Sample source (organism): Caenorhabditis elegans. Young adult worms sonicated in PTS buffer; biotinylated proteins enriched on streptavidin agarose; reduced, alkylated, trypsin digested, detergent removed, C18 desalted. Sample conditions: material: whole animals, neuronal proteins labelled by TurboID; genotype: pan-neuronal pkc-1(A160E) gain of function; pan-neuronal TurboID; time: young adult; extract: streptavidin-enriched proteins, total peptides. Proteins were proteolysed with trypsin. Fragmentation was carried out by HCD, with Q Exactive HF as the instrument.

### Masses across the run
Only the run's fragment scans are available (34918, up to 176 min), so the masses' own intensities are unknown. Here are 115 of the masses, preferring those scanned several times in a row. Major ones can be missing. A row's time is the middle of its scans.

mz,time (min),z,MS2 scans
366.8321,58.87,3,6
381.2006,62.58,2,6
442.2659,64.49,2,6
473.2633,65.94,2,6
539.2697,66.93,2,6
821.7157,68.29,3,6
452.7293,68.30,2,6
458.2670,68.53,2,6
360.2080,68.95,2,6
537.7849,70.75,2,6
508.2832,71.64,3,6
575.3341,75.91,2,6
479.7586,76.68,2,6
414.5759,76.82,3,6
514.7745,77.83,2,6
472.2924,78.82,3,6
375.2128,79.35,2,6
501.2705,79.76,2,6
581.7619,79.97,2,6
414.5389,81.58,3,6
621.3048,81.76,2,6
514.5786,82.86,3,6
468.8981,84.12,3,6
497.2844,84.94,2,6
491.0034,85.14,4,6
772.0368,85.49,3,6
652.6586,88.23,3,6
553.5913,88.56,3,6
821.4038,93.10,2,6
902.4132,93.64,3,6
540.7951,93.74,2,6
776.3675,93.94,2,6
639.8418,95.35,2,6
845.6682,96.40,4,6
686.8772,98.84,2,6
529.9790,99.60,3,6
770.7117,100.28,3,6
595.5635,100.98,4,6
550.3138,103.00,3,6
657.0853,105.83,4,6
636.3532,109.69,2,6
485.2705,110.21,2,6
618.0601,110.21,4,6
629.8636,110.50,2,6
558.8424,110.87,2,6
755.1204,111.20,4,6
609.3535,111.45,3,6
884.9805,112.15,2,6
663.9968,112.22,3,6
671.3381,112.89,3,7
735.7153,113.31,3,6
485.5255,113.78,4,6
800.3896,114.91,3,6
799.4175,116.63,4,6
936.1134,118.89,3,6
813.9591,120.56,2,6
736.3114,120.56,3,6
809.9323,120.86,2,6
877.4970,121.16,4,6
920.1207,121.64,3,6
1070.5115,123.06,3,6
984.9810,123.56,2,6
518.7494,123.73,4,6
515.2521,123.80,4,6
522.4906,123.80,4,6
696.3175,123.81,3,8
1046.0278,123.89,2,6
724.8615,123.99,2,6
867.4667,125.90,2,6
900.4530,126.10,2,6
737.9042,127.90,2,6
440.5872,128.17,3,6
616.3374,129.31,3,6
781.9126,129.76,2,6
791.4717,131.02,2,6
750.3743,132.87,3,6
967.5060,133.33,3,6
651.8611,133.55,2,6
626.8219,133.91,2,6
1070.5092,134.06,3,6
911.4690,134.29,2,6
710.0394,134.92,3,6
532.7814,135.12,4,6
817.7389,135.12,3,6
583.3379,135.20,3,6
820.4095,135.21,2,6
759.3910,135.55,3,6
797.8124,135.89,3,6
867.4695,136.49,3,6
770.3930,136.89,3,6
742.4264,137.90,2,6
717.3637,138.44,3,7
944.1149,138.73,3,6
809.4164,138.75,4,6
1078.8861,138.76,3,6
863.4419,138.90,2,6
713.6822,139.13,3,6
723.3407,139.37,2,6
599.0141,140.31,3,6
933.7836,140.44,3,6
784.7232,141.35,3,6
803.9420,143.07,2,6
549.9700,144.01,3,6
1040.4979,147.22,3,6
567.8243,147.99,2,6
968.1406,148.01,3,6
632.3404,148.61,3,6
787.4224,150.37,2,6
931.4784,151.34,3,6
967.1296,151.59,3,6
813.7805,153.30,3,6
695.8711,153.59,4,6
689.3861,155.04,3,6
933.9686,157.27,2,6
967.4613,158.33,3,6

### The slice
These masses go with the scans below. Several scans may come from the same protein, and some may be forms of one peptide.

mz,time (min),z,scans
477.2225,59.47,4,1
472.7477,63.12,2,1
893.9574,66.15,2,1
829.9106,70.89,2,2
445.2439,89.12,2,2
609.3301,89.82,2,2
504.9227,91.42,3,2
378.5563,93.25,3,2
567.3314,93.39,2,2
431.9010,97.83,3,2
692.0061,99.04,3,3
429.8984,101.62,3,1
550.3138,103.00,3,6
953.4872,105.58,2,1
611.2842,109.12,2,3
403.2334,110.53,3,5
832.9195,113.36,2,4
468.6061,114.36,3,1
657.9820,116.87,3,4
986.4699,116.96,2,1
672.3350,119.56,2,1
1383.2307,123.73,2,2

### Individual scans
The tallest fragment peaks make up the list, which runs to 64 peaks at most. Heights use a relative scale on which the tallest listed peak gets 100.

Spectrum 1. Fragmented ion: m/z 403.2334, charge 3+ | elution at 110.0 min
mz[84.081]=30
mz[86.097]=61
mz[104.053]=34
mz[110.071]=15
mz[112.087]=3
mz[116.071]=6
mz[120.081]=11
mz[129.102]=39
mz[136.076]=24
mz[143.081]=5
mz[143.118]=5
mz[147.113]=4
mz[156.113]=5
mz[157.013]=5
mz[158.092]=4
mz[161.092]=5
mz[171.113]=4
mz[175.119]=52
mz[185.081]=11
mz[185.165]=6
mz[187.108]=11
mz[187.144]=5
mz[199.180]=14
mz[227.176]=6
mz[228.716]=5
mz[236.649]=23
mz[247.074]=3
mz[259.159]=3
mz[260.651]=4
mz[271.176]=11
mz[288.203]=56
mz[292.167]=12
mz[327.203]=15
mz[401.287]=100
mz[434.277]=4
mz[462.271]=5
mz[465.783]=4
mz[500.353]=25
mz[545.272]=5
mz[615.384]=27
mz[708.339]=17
Likeliest peptide: YKGIMDVLIR
Match confidence: confident
Source protein: ADP/ATP translocase (ant-1.1, O45865)
Annotated peaks:
immonium K-NH3: 84.081
immonium L/I: 86.097
immonium M: 104.053
immonium R-NH3: 112.087
immonium Y: 136.076
int(GI-CO): 143.118
y1-NH3: 158.092
int(GI): 171.113
y1: 175.119
int(LI-CO): 199.180
int(LI): 227.176
int(MD): 247.074
y2-NH3: 271.176
y2: 288.203
b2: 292.167
y3: 401.287
a4: 434.277
b4: 462.271
y4: 500.353
y5: 615.384
b6: 708.339

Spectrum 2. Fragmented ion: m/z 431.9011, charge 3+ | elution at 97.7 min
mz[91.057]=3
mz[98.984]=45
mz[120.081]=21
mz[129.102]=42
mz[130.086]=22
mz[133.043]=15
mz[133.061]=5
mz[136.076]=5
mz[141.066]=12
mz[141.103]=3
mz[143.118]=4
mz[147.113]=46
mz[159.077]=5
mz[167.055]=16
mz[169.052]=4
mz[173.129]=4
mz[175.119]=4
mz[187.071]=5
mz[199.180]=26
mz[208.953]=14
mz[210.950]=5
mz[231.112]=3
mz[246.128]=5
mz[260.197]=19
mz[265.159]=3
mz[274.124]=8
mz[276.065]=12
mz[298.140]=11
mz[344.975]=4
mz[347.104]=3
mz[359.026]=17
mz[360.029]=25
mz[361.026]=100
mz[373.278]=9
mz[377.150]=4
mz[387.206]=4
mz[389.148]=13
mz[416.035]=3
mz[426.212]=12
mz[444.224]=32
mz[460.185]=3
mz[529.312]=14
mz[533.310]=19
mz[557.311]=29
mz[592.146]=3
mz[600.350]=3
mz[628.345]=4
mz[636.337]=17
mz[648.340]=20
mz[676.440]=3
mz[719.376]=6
Likeliest peptide: EFKGLADC(cam)LIK
Match confidence: confident
Source protein: ADP/ATP translocase (ant-1.1, O45865)
Annotated peaks:
immonium F: 120.081
y1-H2O: 129.102
y1-NH3: 130.086
immonium C(cam): 133.043
y1: 147.113
y2: 260.197
int(ADC(cam)): 347.104
y3: 373.278
b3-H2O: 387.206
int(DC(cam)L): 389.148
b4-H2O: 444.224
int(LADC(cam)): 460.185
y4: 533.310
b5-H2O: 557.311
b6-H2O: 628.345
y5: 648.340
y6: 719.376

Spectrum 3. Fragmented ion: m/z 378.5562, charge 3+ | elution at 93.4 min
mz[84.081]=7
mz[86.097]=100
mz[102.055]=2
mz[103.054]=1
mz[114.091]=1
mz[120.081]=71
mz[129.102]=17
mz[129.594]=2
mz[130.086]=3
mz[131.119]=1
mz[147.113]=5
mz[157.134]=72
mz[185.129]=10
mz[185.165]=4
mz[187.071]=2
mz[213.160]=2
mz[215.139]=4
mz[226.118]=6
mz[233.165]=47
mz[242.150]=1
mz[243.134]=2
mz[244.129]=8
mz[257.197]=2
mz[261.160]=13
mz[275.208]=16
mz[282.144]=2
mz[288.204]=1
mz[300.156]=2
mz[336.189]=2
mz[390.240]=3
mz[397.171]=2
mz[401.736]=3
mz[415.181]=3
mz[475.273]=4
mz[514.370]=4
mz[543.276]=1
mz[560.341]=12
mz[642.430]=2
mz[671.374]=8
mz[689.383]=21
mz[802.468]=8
Likeliest peptide: AIFLEGLDKK
Match confidence: confident
Source protein: ADP/ATP translocase (ant-1.1, O45865)
Annotated peaks:
immonium K-NH3: 84.081
immonium L/I: 86.097
immonium E: 102.055
immonium F: 120.081
y1-H2O: 129.102
y2-NH3²⁺: 129.594
y1-NH3: 130.086
y1: 147.113
a2: 157.134
b2: 185.129
int(EG): 187.071
int(LE-CO): 215.139
int(IF-CO): 233.165
int(LE): 243.134
int(DK): 244.129
y2-H2O: 257.197
int(IF): 261.160
y2: 275.208
int(LEG-H2O): 282.144
int(LEG): 300.156
y6-H2O²⁺: 336.189
y3: 390.240
y7²⁺: 401.736
int(EGLD): 415.181
y8²⁺: 475.273
y5: 560.341
y6-H2O: 671.374
y6: 689.383
y7: 802.468

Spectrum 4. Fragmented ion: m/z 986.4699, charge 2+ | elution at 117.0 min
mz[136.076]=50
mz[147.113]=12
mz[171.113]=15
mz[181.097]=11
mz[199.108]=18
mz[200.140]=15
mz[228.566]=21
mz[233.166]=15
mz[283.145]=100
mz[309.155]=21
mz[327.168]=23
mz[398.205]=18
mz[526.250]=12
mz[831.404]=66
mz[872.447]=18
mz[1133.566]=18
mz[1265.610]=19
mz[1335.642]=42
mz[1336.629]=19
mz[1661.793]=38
Likeliest peptide: YFPTQAMNFAFKDTYK
Match confidence: fairly confident
Source protein: ADP/ATP translocase (ant-1.1, O45865)
Annotated peaks:
immonium Y: 136.076
y1: 147.113
int(PT-CO): 171.113
int(PT-H2O): 181.097
int(PT): 199.108
a2: 283.145
int(PTQ-H2O): 309.155
int(PTQ): 327.168
int(PTQA): 398.205
y4: 526.250
y14²⁺: 831.404
y7: 872.447
y9: 1133.566
y11: 1335.642
y14: 1661.793

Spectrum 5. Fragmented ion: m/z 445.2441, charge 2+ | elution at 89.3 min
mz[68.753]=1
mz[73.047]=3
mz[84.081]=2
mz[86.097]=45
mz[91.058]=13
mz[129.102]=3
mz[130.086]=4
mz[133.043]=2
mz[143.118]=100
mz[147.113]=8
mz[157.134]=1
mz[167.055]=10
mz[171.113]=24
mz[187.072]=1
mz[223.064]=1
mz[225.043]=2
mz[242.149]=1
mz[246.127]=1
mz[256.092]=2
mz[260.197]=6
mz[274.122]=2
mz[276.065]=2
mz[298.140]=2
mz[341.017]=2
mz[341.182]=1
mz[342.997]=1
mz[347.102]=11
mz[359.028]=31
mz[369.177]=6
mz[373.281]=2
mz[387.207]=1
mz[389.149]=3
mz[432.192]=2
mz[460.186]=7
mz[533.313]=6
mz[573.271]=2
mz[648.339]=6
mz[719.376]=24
Relative to scan 2, the neutral mass is about 404.21 Da lighter. The peaks in common include scan 2's y1, y2, y3, y4, y5 and y6.
Likeliest peptide: GLADC(cam)LIK
Match confidence: confident
Source protein: ADP/ATP translocase (ant-1.1, O45865)
Annotated peaks:
immonium K-NH3: 84.081
immonium L/I: 86.097
y1-H2O: 129.102
y1-NH3: 130.086
immonium C(cam): 133.043
a2: 143.118
y1: 147.113
b2: 171.113
int(AD): 187.072
b3: 242.149
int(C(cam)L-CO): 246.127
y2: 260.197
int(C(cam)L): 274.122
int(DC(cam)): 276.065
int(ADC(cam)): 347.102
y3: 373.281
int(C(cam)LI): 387.207
int(DC(cam)L): 389.149
int(LADC(cam)): 460.186
y4: 533.313
y5: 648.339
y6: 719.376

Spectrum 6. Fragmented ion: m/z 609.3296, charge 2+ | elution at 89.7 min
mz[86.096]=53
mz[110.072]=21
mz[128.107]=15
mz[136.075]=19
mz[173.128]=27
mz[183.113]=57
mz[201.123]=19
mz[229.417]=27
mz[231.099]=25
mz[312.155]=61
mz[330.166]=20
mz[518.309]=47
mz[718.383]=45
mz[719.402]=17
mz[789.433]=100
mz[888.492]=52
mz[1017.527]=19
Likeliest peptide: VTEVAAEFPVR
Match confidence: confident
Source protein: Anamorsin homolog (T20B12.7, P41847)
Annotated peaks:
a2: 173.128
b2-H2O: 183.113
b2: 201.123
int(TE): 231.099
b3-H2O: 312.155
b3: 330.166
y4: 518.309
y6: 718.383
y7: 789.433
y8: 888.492
y9: 1017.527

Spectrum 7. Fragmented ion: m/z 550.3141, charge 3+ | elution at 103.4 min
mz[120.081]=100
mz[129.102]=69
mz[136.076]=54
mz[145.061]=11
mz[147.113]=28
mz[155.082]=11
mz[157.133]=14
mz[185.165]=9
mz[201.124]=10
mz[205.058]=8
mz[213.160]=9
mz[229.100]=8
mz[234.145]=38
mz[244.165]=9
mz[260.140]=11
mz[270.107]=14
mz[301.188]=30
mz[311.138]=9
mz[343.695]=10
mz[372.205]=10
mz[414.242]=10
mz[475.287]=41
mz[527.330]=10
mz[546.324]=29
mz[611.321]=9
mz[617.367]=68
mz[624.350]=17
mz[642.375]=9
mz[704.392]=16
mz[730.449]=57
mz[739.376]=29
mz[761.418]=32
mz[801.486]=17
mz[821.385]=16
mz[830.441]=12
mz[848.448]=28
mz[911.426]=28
Likeliest peptide: KFLIDLASGGTAAAVSK
Match confidence: confident
Source protein: ADP/ATP translocase (ant-1.1, O45865)
Annotated peaks:
immonium F: 120.081
y1-H2O: 129.102
int(SG): 145.061
y1: 147.113
y2: 234.145
y8-H2O²⁺: 343.695
y9-H2O²⁺: 372.205
y5: 475.287
y6: 546.324
b5: 617.367
y8: 704.392
b6: 730.449
y9: 761.418
b7: 801.486
y10-H2O: 830.441
y10: 848.448

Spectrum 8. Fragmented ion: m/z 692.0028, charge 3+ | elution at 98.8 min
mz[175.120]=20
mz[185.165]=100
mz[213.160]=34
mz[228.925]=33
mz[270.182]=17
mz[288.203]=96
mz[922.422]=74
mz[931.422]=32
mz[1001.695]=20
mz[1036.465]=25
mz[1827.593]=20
Likeliest peptide: VLGYGFDASKNPGDSYDLR
Match confidence: fairly confident
Source protein: LEM protein 2 (lem-2, Q9XTB5)
Annotated peaks:
y1: 175.120
a2: 185.165
b2: 213.160
b3: 270.182
y2: 288.203
y8: 922.422
y17²⁺: 931.422
y9: 1036.465

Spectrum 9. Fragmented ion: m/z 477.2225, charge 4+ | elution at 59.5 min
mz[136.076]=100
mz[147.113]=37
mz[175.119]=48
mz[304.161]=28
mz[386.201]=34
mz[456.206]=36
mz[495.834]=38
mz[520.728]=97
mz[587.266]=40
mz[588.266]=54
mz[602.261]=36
Likeliest peptide: MKEEQHQEYVQAEEK
Match confidence: tentative
Source protein: SnoaL-like domain-containing protein (CELE_Y48E1C.4, Q8I0Z3), if the peptide is right
Annotated peaks:
immonium Y: 136.076
y1: 147.113
b7²⁺: 456.206
b8²⁺: 520.728
b14³⁺: 587.266
b9²⁺: 602.261

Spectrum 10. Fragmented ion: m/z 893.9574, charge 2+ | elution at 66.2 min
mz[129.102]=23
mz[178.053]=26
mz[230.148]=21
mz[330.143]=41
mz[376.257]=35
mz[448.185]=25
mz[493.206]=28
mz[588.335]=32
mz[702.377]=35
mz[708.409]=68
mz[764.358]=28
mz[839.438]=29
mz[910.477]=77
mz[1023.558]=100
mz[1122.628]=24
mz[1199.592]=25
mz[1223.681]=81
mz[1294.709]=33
Likeliest peptide: ASGNYATVIAHNPDTKK
Match confidence: confident
Source protein: Large ribosomal subunit protein uL2 (rpl-8, Q9XVF7)
Annotated peaks:
y1-H2O: 129.102
int(TK): 230.148
b4: 330.143
y3: 376.257
b5: 493.206
y5: 588.335
y6: 702.377
b8: 764.358
y7: 839.438
y8: 910.477
y9: 1023.558
y10: 1122.628
b12: 1199.592
y11: 1223.681
y12: 1294.709

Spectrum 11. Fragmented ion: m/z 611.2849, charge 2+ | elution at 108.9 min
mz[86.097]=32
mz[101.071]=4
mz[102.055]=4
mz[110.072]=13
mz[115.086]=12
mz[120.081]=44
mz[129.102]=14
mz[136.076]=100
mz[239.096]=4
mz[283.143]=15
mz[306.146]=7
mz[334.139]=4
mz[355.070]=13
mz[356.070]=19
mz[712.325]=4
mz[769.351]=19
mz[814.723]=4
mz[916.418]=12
Likeliest peptide: AAYFGMFDTAK
Match confidence: fairly confident
Source protein: ADP/ATP translocase (ant-1.1, O45865)
Annotated peaks:
a2: 115.086
immonium F: 120.081
y1-H2O: 129.102
immonium Y: 136.076
b3: 306.146
y6: 712.325
y7: 769.351
y8: 916.418

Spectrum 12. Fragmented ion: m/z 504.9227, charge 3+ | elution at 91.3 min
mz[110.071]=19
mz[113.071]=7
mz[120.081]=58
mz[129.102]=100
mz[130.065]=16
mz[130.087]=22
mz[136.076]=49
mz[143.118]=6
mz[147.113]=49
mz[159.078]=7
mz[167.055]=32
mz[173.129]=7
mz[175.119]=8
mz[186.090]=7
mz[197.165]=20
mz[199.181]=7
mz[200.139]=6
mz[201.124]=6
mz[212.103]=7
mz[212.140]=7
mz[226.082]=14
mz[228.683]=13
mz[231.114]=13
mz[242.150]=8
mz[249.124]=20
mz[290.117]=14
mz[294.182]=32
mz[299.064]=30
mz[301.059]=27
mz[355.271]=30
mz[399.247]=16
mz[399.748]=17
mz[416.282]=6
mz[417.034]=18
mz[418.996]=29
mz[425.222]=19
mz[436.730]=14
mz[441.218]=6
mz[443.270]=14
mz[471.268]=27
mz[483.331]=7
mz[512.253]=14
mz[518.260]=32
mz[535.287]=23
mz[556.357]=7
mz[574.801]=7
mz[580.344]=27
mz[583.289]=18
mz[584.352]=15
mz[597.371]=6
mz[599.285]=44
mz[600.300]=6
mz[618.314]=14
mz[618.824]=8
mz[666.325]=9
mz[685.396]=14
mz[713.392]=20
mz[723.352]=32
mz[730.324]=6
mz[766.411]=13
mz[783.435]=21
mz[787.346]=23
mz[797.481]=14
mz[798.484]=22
Likeliest peptide: KIIQNEGMSAM(ox)FK
Match confidence: confident
Source protein: ADP/ATP translocase (ant-1.1, O45865)
Annotated peaks:
immonium F: 120.081
y1-H2O: 129.102
y1-NH3: 130.087
y1: 147.113
int(MSA): 290.117
y2: 294.182
b3: 355.271
y3: 441.218
b4: 483.331
y4: 512.253
y5-CH4SO: 535.287
b5-NH3: 580.344
b5: 597.371
y5: 599.285
y6-CH4SO: 666.325
y7-CH4SO: 723.352
y6: 730.324
b7-NH3: 766.411
b7: 783.435
y7: 787.346

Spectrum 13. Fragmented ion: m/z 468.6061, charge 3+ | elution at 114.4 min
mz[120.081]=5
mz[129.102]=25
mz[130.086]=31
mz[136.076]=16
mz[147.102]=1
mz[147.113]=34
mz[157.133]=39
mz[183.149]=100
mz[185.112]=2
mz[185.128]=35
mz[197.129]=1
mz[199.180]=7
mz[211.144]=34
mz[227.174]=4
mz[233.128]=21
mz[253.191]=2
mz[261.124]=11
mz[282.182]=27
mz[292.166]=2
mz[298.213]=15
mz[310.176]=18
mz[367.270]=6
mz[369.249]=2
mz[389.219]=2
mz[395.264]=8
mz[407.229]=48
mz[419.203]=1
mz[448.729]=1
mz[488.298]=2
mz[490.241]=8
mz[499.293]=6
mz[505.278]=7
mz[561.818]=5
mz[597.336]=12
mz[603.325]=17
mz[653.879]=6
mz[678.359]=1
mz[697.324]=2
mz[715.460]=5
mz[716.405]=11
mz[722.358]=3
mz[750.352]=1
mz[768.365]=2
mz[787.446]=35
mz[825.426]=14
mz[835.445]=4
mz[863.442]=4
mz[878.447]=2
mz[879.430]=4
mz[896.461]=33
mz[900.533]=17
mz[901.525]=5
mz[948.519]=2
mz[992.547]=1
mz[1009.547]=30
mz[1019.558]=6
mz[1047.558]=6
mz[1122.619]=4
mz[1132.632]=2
Likeliest peptide: PLAIIAFRDPYK
Match confidence: confident
Source protein: Large ribosomal subunit protein uL2 (rpl-8, Q9XVF7)
Annotated peaks:
immonium F: 120.081
y1-H2O: 129.102
y1-NH3: 130.086
immonium Y: 136.076
y1: 147.113
int(LA-CO): 157.133
a2: 183.149
int(LA): 185.128
int(II-CO): 199.180
b2: 211.144
int(II): 227.174
int(PY-CO): 233.128
int(PY): 261.124
b3: 282.182
y2-H2O: 292.166
int(LAI): 298.213
y2: 310.176
a4: 367.270
int(AIIA): 369.249
y3-H2O: 389.219
b4: 395.264
y3: 407.229
int(FRD): 419.203
y7²⁺: 448.729
int(IAFR): 488.298
int(AFRD): 490.241
b9²⁺: 499.293
y8²⁺: 505.278
y9²⁺: 561.818
y10²⁺: 597.336
y11²⁺: 653.879
y5: 678.359
y6: 825.426
y7-H2O: 878.447
y7-NH3: 879.430
y7: 896.461
y8: 1009.547
y9: 1122.619

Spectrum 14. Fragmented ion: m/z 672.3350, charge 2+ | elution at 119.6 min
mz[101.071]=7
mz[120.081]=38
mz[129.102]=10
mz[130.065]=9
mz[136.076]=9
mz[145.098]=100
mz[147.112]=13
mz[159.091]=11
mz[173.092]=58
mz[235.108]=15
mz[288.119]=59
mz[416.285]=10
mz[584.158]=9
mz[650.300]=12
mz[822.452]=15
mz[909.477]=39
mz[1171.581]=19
Likeliest peptide: TADFSGYWGVLK
Match confidence: confident
Source protein: LEM protein 2 (lem-2, Q9XTB5)
Annotated peaks:
immonium F: 120.081
y1-H2O: 129.102
immonium Y: 136.076
a2: 145.098
y1: 147.112
immonium W: 159.091
b2: 173.092
int(FS): 235.108
b3: 288.119
y4: 416.285
y7: 822.452
y8: 909.477
y10: 1171.581

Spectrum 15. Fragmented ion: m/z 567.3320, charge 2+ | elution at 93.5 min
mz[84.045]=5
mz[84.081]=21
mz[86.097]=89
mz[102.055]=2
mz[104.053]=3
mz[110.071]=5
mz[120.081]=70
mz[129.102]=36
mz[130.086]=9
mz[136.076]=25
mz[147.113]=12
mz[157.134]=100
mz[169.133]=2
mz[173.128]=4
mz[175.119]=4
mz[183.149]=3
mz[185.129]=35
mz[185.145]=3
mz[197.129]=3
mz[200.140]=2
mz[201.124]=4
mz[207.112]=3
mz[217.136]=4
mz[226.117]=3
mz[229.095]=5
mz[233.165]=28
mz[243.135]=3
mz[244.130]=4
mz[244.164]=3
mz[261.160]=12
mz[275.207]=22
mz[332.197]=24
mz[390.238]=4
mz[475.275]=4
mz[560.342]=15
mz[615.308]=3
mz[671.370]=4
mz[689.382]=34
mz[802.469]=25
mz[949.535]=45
Same neutral mass as scan 3, in a different charge state and at about the same time. Shared peaks include scan 3's b2, y1, y2, y3, y5, y6, y7 and y8²⁺.
Likeliest peptide: AIFLEGLDKK
Match confidence: confident
Source protein: ADP/ATP translocase (ant-1.1, O45865)
Annotated peaks:
immonium E-H2O: 84.045
immonium K-NH3: 84.081
immonium L/I: 86.097
immonium E: 102.055
immonium F: 120.081
y1-H2O: 129.102
y1-NH3: 130.086
y1: 147.113
a2: 157.134
b2: 185.129
int(IF-CO): 233.165
int(LE): 243.135
int(DK): 244.130
int(IF): 261.160
y2: 275.207
b3: 332.197
y3: 390.238
y8²⁺: 475.275
y5: 560.342
y6-H2O: 671.370
y6: 689.382
y7: 802.469
y8: 949.535

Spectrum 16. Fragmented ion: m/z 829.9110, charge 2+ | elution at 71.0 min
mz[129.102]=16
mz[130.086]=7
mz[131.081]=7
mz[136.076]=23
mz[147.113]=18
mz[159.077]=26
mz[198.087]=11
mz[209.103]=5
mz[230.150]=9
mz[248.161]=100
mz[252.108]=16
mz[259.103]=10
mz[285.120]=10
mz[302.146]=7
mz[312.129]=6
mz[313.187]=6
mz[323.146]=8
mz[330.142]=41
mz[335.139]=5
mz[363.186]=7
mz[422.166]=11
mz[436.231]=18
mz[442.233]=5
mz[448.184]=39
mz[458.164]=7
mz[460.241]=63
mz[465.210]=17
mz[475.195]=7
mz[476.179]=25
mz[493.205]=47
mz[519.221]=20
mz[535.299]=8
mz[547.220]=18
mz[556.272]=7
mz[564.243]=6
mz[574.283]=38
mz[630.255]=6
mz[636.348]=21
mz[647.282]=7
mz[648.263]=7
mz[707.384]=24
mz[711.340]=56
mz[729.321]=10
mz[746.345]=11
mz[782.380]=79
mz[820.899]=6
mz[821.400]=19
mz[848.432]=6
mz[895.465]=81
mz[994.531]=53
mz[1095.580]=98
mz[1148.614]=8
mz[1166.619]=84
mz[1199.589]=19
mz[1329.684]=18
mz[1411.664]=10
Against scan 10, the neutral mass is about 128.09 Da lighter. The peaks in common include scan 10's b4, b5 and b12. Moved by the same mass: that scan's y3 to 248.161 (y2 here), y5 to 460.241 (y4 here), y6 to 574.283 (y5 here), y7 to 711.340 (y6 here), y8 to 782.380 (y7 here).
Likeliest peptide: ASGNYATVIAHNPDTK
Match confidence: confident
Source protein: Large ribosomal subunit protein uL2 (rpl-8, Q9XVF7)
Annotated peaks:
y1-H2O: 129.102
y1-NH3: 130.086
a2: 131.081
immonium Y: 136.076
y1: 147.113
b2: 159.077
b3-H2O: 198.087
int(AH): 209.103
y2-H2O: 230.150
y2: 248.161
int(HN): 252.108
int(SGN): 259.103
a4: 302.146
b4-H2O: 312.129
int(AHN): 323.146
b4: 330.142
y3: 363.186
int(SGNY): 422.166
int(IAHN): 436.231
y4-H2O: 442.233
y4: 460.241
a5: 465.210
b5-H2O: 475.195
b5-NH3: 476.179
b5: 493.205
b6-NH3: 547.220
y5-H2O: 556.272
b6: 564.243
y5: 574.283
b7-H2O: 647.282
b7-NH3: 648.263
y6: 711.340
b8-H2O: 746.345
y7: 782.380
precursor-H2O²⁺: 820.899
precursor-NH3²⁺: 821.400
y8: 895.465
y9: 994.531
y10: 1095.580
y11-H2O: 1148.614
y11: 1166.619
b12: 1199.589
y12: 1329.684
b14: 1411.664

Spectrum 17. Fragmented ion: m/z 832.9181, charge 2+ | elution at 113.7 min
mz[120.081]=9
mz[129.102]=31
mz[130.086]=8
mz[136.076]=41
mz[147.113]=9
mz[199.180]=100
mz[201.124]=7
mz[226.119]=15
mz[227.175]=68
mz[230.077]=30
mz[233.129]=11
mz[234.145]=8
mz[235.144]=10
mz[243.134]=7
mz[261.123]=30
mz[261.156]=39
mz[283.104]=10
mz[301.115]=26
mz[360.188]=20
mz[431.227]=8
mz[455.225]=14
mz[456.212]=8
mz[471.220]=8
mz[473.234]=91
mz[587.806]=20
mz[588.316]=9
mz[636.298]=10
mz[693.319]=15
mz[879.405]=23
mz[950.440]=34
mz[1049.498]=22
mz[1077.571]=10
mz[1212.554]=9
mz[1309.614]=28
Likeliest peptide: no reliable match

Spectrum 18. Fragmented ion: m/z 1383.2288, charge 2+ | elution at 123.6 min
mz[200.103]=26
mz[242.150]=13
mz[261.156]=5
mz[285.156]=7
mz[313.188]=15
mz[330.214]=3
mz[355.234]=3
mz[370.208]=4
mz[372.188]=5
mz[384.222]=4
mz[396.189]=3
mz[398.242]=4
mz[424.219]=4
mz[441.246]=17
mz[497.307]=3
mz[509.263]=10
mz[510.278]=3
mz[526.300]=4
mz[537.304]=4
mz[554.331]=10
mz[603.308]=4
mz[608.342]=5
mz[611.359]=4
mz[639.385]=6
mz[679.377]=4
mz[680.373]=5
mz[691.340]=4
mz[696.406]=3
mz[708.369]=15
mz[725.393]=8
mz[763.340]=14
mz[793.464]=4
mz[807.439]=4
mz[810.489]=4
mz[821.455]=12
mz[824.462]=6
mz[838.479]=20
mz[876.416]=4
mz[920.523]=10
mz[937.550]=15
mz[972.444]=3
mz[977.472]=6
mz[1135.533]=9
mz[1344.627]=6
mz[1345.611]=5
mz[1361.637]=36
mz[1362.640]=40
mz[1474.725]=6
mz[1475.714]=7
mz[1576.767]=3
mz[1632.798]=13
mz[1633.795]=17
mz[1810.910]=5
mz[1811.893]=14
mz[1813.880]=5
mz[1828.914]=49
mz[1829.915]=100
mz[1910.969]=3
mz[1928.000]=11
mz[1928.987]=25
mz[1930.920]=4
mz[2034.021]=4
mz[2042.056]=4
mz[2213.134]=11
Likeliest peptide: AQIQIGNIVPVGTLPEGTTIC(cam)NVENK
Match confidence: confident
Source protein: Large ribosomal subunit protein uL2 (rpl-8, Q9XVF7)
Annotated peaks:
b2: 200.103
int(QI): 242.150
y2: 261.156
int(IGN): 285.156
b3: 313.188
int(IQI): 355.234
int(QIQ): 370.208
y3-H2O: 372.188
int(GNIV): 384.222
int(IGNI): 398.242
b4-NH3: 424.219
b4: 441.246
b5-NH3: 537.304
b5: 554.331
y5: 603.308
b6: 611.359
b7-NH3: 708.369
b7: 725.393
y6: 763.340
a8: 810.489
b8-NH3: 821.455
b8: 838.479
y7: 876.416
b9-NH3: 920.523
b9: 937.550
y8: 977.472
y10: 1135.533
y12-NH3: 1344.627
y12: 1361.637
y12 isotope: 1362.640
y13: 1474.725
y15: 1632.798
y15 isotope: 1633.795
y17-H2O: 1810.910
y17-NH3: 1811.893
y17: 1828.914
y17 isotope: 1829.915
y18-NH3: 1910.969
y18: 1928.000

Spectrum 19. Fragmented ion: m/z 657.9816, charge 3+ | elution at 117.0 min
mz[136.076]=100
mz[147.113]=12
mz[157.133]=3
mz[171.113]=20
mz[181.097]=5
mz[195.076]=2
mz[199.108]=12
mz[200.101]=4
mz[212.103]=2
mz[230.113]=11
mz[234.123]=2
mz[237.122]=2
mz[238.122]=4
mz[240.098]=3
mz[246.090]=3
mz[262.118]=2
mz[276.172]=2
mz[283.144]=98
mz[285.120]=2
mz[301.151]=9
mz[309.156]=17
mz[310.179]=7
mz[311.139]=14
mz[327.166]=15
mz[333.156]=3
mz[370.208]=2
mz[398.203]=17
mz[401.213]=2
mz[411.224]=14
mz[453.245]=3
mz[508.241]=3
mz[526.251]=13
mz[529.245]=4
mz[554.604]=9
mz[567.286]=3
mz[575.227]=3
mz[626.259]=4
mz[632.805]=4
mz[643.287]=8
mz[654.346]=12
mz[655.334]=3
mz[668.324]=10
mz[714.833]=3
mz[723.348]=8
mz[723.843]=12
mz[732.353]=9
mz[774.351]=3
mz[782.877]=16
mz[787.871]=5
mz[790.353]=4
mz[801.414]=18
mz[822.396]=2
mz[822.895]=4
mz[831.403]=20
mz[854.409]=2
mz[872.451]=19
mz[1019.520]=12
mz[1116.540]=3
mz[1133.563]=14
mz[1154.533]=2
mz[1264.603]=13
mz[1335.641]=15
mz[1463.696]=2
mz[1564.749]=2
Same neutral mass as scan 4, at another charge and at about the same time. The peaks in common include scan 4's y1, y4, y7, y9, y11 and y14²⁺.
Likeliest peptide: YFPTQAMNFAFKDTYK
Match confidence: confident
Source protein: ADP/ATP translocase (ant-1.1, O45865)
Annotated peaks:
immonium Y: 136.076
y1: 147.113
int(PT-CO): 171.113
int(PT-H2O): 181.097
int(PT): 199.108
int(QA): 200.101
int(TQ-H2O): 212.103
int(TQ): 230.113
int(NF-CO): 234.123
int(MN): 246.090
int(NF): 262.118
int(FK): 276.172
a2: 283.144
int(TQA): 301.151
int(PTQ-H2O): 309.156
y2: 310.179
b2: 311.139
int(PTQ): 327.166
int(NFA): 333.156
int(PTQA): 398.203
y6²⁺: 401.213
y3: 411.224
y4-H2O: 508.241
y4: 526.251
int(PTQAM): 529.245
y14³⁺: 554.604
y9²⁺: 567.286
y10²⁺: 632.805
int(PTQAMN): 643.287
y5: 654.346
y11²⁺: 668.324
y12-H2O²⁺: 723.348
b12²⁺: 723.843
y12²⁺: 732.353
y13²⁺: 782.877
y6: 801.414
y14-H2O²⁺: 822.396
y14-H2O²⁺ isotope: 822.895
y14²⁺: 831.403
y7: 872.451
y8: 1019.520
y9-NH3: 1116.540
y9: 1133.563
y10: 1264.603
y11: 1335.641
y12: 1463.696
y13: 1564.749

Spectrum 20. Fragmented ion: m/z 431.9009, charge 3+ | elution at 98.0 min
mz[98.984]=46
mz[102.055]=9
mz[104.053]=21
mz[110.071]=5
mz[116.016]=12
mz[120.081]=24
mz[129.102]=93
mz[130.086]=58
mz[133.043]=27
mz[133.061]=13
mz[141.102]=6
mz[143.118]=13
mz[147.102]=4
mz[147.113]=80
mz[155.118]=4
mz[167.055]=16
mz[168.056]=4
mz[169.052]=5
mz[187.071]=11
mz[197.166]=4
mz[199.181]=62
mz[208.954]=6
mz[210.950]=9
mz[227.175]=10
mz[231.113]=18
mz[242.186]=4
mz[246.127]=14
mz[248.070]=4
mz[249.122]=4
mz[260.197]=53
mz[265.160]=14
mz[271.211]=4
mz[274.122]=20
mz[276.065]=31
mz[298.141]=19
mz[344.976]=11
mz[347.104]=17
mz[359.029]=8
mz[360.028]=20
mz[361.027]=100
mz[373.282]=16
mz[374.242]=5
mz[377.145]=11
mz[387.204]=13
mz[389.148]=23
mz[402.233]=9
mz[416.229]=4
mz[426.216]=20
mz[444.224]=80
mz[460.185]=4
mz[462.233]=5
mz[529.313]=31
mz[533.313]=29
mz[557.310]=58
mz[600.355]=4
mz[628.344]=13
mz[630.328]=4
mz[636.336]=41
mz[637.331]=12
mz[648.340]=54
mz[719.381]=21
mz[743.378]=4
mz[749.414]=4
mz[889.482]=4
Same precursor as scan 2 and at about the same time. Shared peaks include that scan's y1, y2, y3, y4, y5 and y6.
Likeliest peptide: EFKGLADC(cam)LIK
Match confidence: confident
Source protein: ADP/ATP translocase (ant-1.1, O45865)
Annotated peaks:
a1: 102.055
immonium F: 120.081
y1-H2O: 129.102
y1-NH3: 130.086
immonium C(cam): 133.043
y1: 147.113
y2-H2O: 242.186
a2: 249.122
y2: 260.197
int(ADC(cam)): 347.104
y3: 373.282
b3-H2O: 387.204
int(DC(cam)L): 389.148
b4-H2O: 444.224
int(LADC(cam)): 460.185
b4: 462.233
y4: 533.313
b5-H2O: 557.310
b6-H2O: 628.344
y5-H2O: 630.328
y5: 648.340
y6: 719.381
b7-H2O: 743.378
y8: 889.482

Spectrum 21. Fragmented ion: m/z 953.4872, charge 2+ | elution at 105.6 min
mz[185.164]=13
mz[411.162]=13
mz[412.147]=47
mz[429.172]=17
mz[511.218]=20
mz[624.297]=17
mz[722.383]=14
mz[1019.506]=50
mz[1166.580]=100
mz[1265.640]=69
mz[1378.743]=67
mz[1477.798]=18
Likeliest peptide: QNGEVIVFSQDLTTAQR
Match confidence: fairly confident
Source protein: Anamorsin homolog (T20B12.7, P41847)
Annotated peaks:
b4-H2O: 411.162
b4-NH3: 412.147
b4: 429.172
b5-NH3: 511.218
b6-NH3: 624.297
b7-H2O: 722.383
y9: 1019.506
y10: 1166.580
y11: 1265.640
y12: 1378.743
y13: 1477.798

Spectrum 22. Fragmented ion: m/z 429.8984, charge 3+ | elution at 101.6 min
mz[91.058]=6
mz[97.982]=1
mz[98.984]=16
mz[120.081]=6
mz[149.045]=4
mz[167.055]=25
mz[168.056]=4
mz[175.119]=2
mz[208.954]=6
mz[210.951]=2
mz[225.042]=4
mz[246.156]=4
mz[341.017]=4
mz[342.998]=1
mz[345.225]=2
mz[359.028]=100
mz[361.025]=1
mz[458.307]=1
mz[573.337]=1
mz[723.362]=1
Likeliest peptide: GDRWSLDLVAR
Match confidence: fairly confident
Source protein: Galectin (lec-4, Q18625)
Annotated peaks:
y1: 175.119
y2: 246.156
y3: 345.225
y4: 458.307
y5: 573.337

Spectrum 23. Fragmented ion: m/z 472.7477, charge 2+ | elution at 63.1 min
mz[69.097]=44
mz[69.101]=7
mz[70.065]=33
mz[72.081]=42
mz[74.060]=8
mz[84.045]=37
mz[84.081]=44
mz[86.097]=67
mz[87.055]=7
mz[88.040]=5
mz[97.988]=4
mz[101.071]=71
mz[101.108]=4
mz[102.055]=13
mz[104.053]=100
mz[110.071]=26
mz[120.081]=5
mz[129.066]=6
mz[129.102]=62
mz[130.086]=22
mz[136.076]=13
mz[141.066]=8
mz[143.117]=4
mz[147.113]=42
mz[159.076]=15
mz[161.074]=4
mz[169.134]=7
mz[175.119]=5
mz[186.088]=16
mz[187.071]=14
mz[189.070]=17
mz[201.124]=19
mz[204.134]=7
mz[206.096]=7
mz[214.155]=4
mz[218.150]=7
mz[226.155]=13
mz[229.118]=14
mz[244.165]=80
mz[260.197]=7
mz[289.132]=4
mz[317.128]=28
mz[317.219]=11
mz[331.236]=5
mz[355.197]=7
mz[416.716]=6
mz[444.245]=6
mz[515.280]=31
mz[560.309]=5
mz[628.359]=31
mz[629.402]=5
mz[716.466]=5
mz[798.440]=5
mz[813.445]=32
Likeliest peptide: MGQIAAEPK
Match confidence: confident
Source protein: Anamorsin homolog (T20B12.7, P41847)
Annotated peaks:
immonium P: 70.065
immonium E-H2O: 84.045
immonium K-NH3: 84.081
immonium L/I: 86.097
immonium Q: 101.071
immonium K: 101.108
immonium E: 102.055
immonium M: 104.053
y1-H2O: 129.102
y1-NH3: 130.086
y1: 147.113
a2: 161.074
int(GQ): 186.088
b2: 189.070
y2-H2O: 226.155
y2: 244.165
a3: 289.132
b3: 317.128
y3-H2O: 355.197
y4: 444.245
y5: 515.280
y6: 628.359
y8: 813.445

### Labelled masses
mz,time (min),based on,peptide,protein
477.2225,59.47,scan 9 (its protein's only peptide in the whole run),MKEEQHQEYVQAEEK (uncertain),"SnoaL-like domain-containing protein (Q8I0Z3), if the peptide is right (rests on one peptide)"
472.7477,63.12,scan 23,MGQIAAEPK,T20B12.7
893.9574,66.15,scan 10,ASGNYATVIAHNPDTKK,rpl-8
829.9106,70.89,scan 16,ASGNYATVIAHNPDTK,rpl-8
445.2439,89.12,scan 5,GLADC(cam)LIK,ant-1.1
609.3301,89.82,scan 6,VTEVAAEFPVR,T20B12.7
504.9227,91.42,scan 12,KIIQNEGMSAM(ox)FK,ant-1.1
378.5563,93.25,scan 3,AIFLEGLDKK,ant-1.1
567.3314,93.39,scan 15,AIFLEGLDKK,ant-1.1
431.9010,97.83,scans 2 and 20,EFKGLADC(cam)LIK,ant-1.1
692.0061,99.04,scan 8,VLGYGFDASKNPGDSYDLR,lem-2
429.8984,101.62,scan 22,GDRWSLDLVAR,lec-4
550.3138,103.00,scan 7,KFLIDLASGGTAAAVSK,ant-1.1
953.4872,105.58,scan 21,QNGEVIVFSQDLTTAQR,T20B12.7
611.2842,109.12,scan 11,AAYFGMFDTAK,ant-1.1
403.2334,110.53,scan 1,YKGIMDVLIR,ant-1.1
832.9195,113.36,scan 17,unassigned,-
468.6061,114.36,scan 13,PLAIIAFRDPYK,rpl-8
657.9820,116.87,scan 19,YFPTQAMNFAFKDTYK,ant-1.1
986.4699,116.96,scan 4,YFPTQAMNFAFKDTYK,ant-1.1
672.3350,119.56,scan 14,TADFSGYWGVLK,lem-2
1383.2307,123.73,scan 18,AQIQIGNIVPVGTLPEGTTIC(cam)NVENK,rpl-8

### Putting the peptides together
- Scans 1, 2, 3, 4, 5, 7, 11, 12, 15, 19 and 20: 8 peptides of ADP/ATP translocase (ant-1.1, O45865). These scans cover residues 11-27, 55-64, 85-110, 156-166, 192-202 and 262-274 of its 300 residues.
- Scans 6, 21 and 23: 3 peptides of Anamorsin homolog (T20B12.7, P41847). These scans cover residues 80-96, 105-115 and 191-199 of its 238 residues.
- Scans 8 and 14: 2 peptides of LEM protein 2 (lem-2, Q9XTB5). These scans cover residues 279-297 and 354-365 of its 500 residues.
- Scans 10, 13, 16 and 18: 4 peptides of Large ribosomal subunit protein uL2 (rpl-8, Q9XVF7). These scans cover residues 57-68, 94-119 and 129-145 of its 260 residues.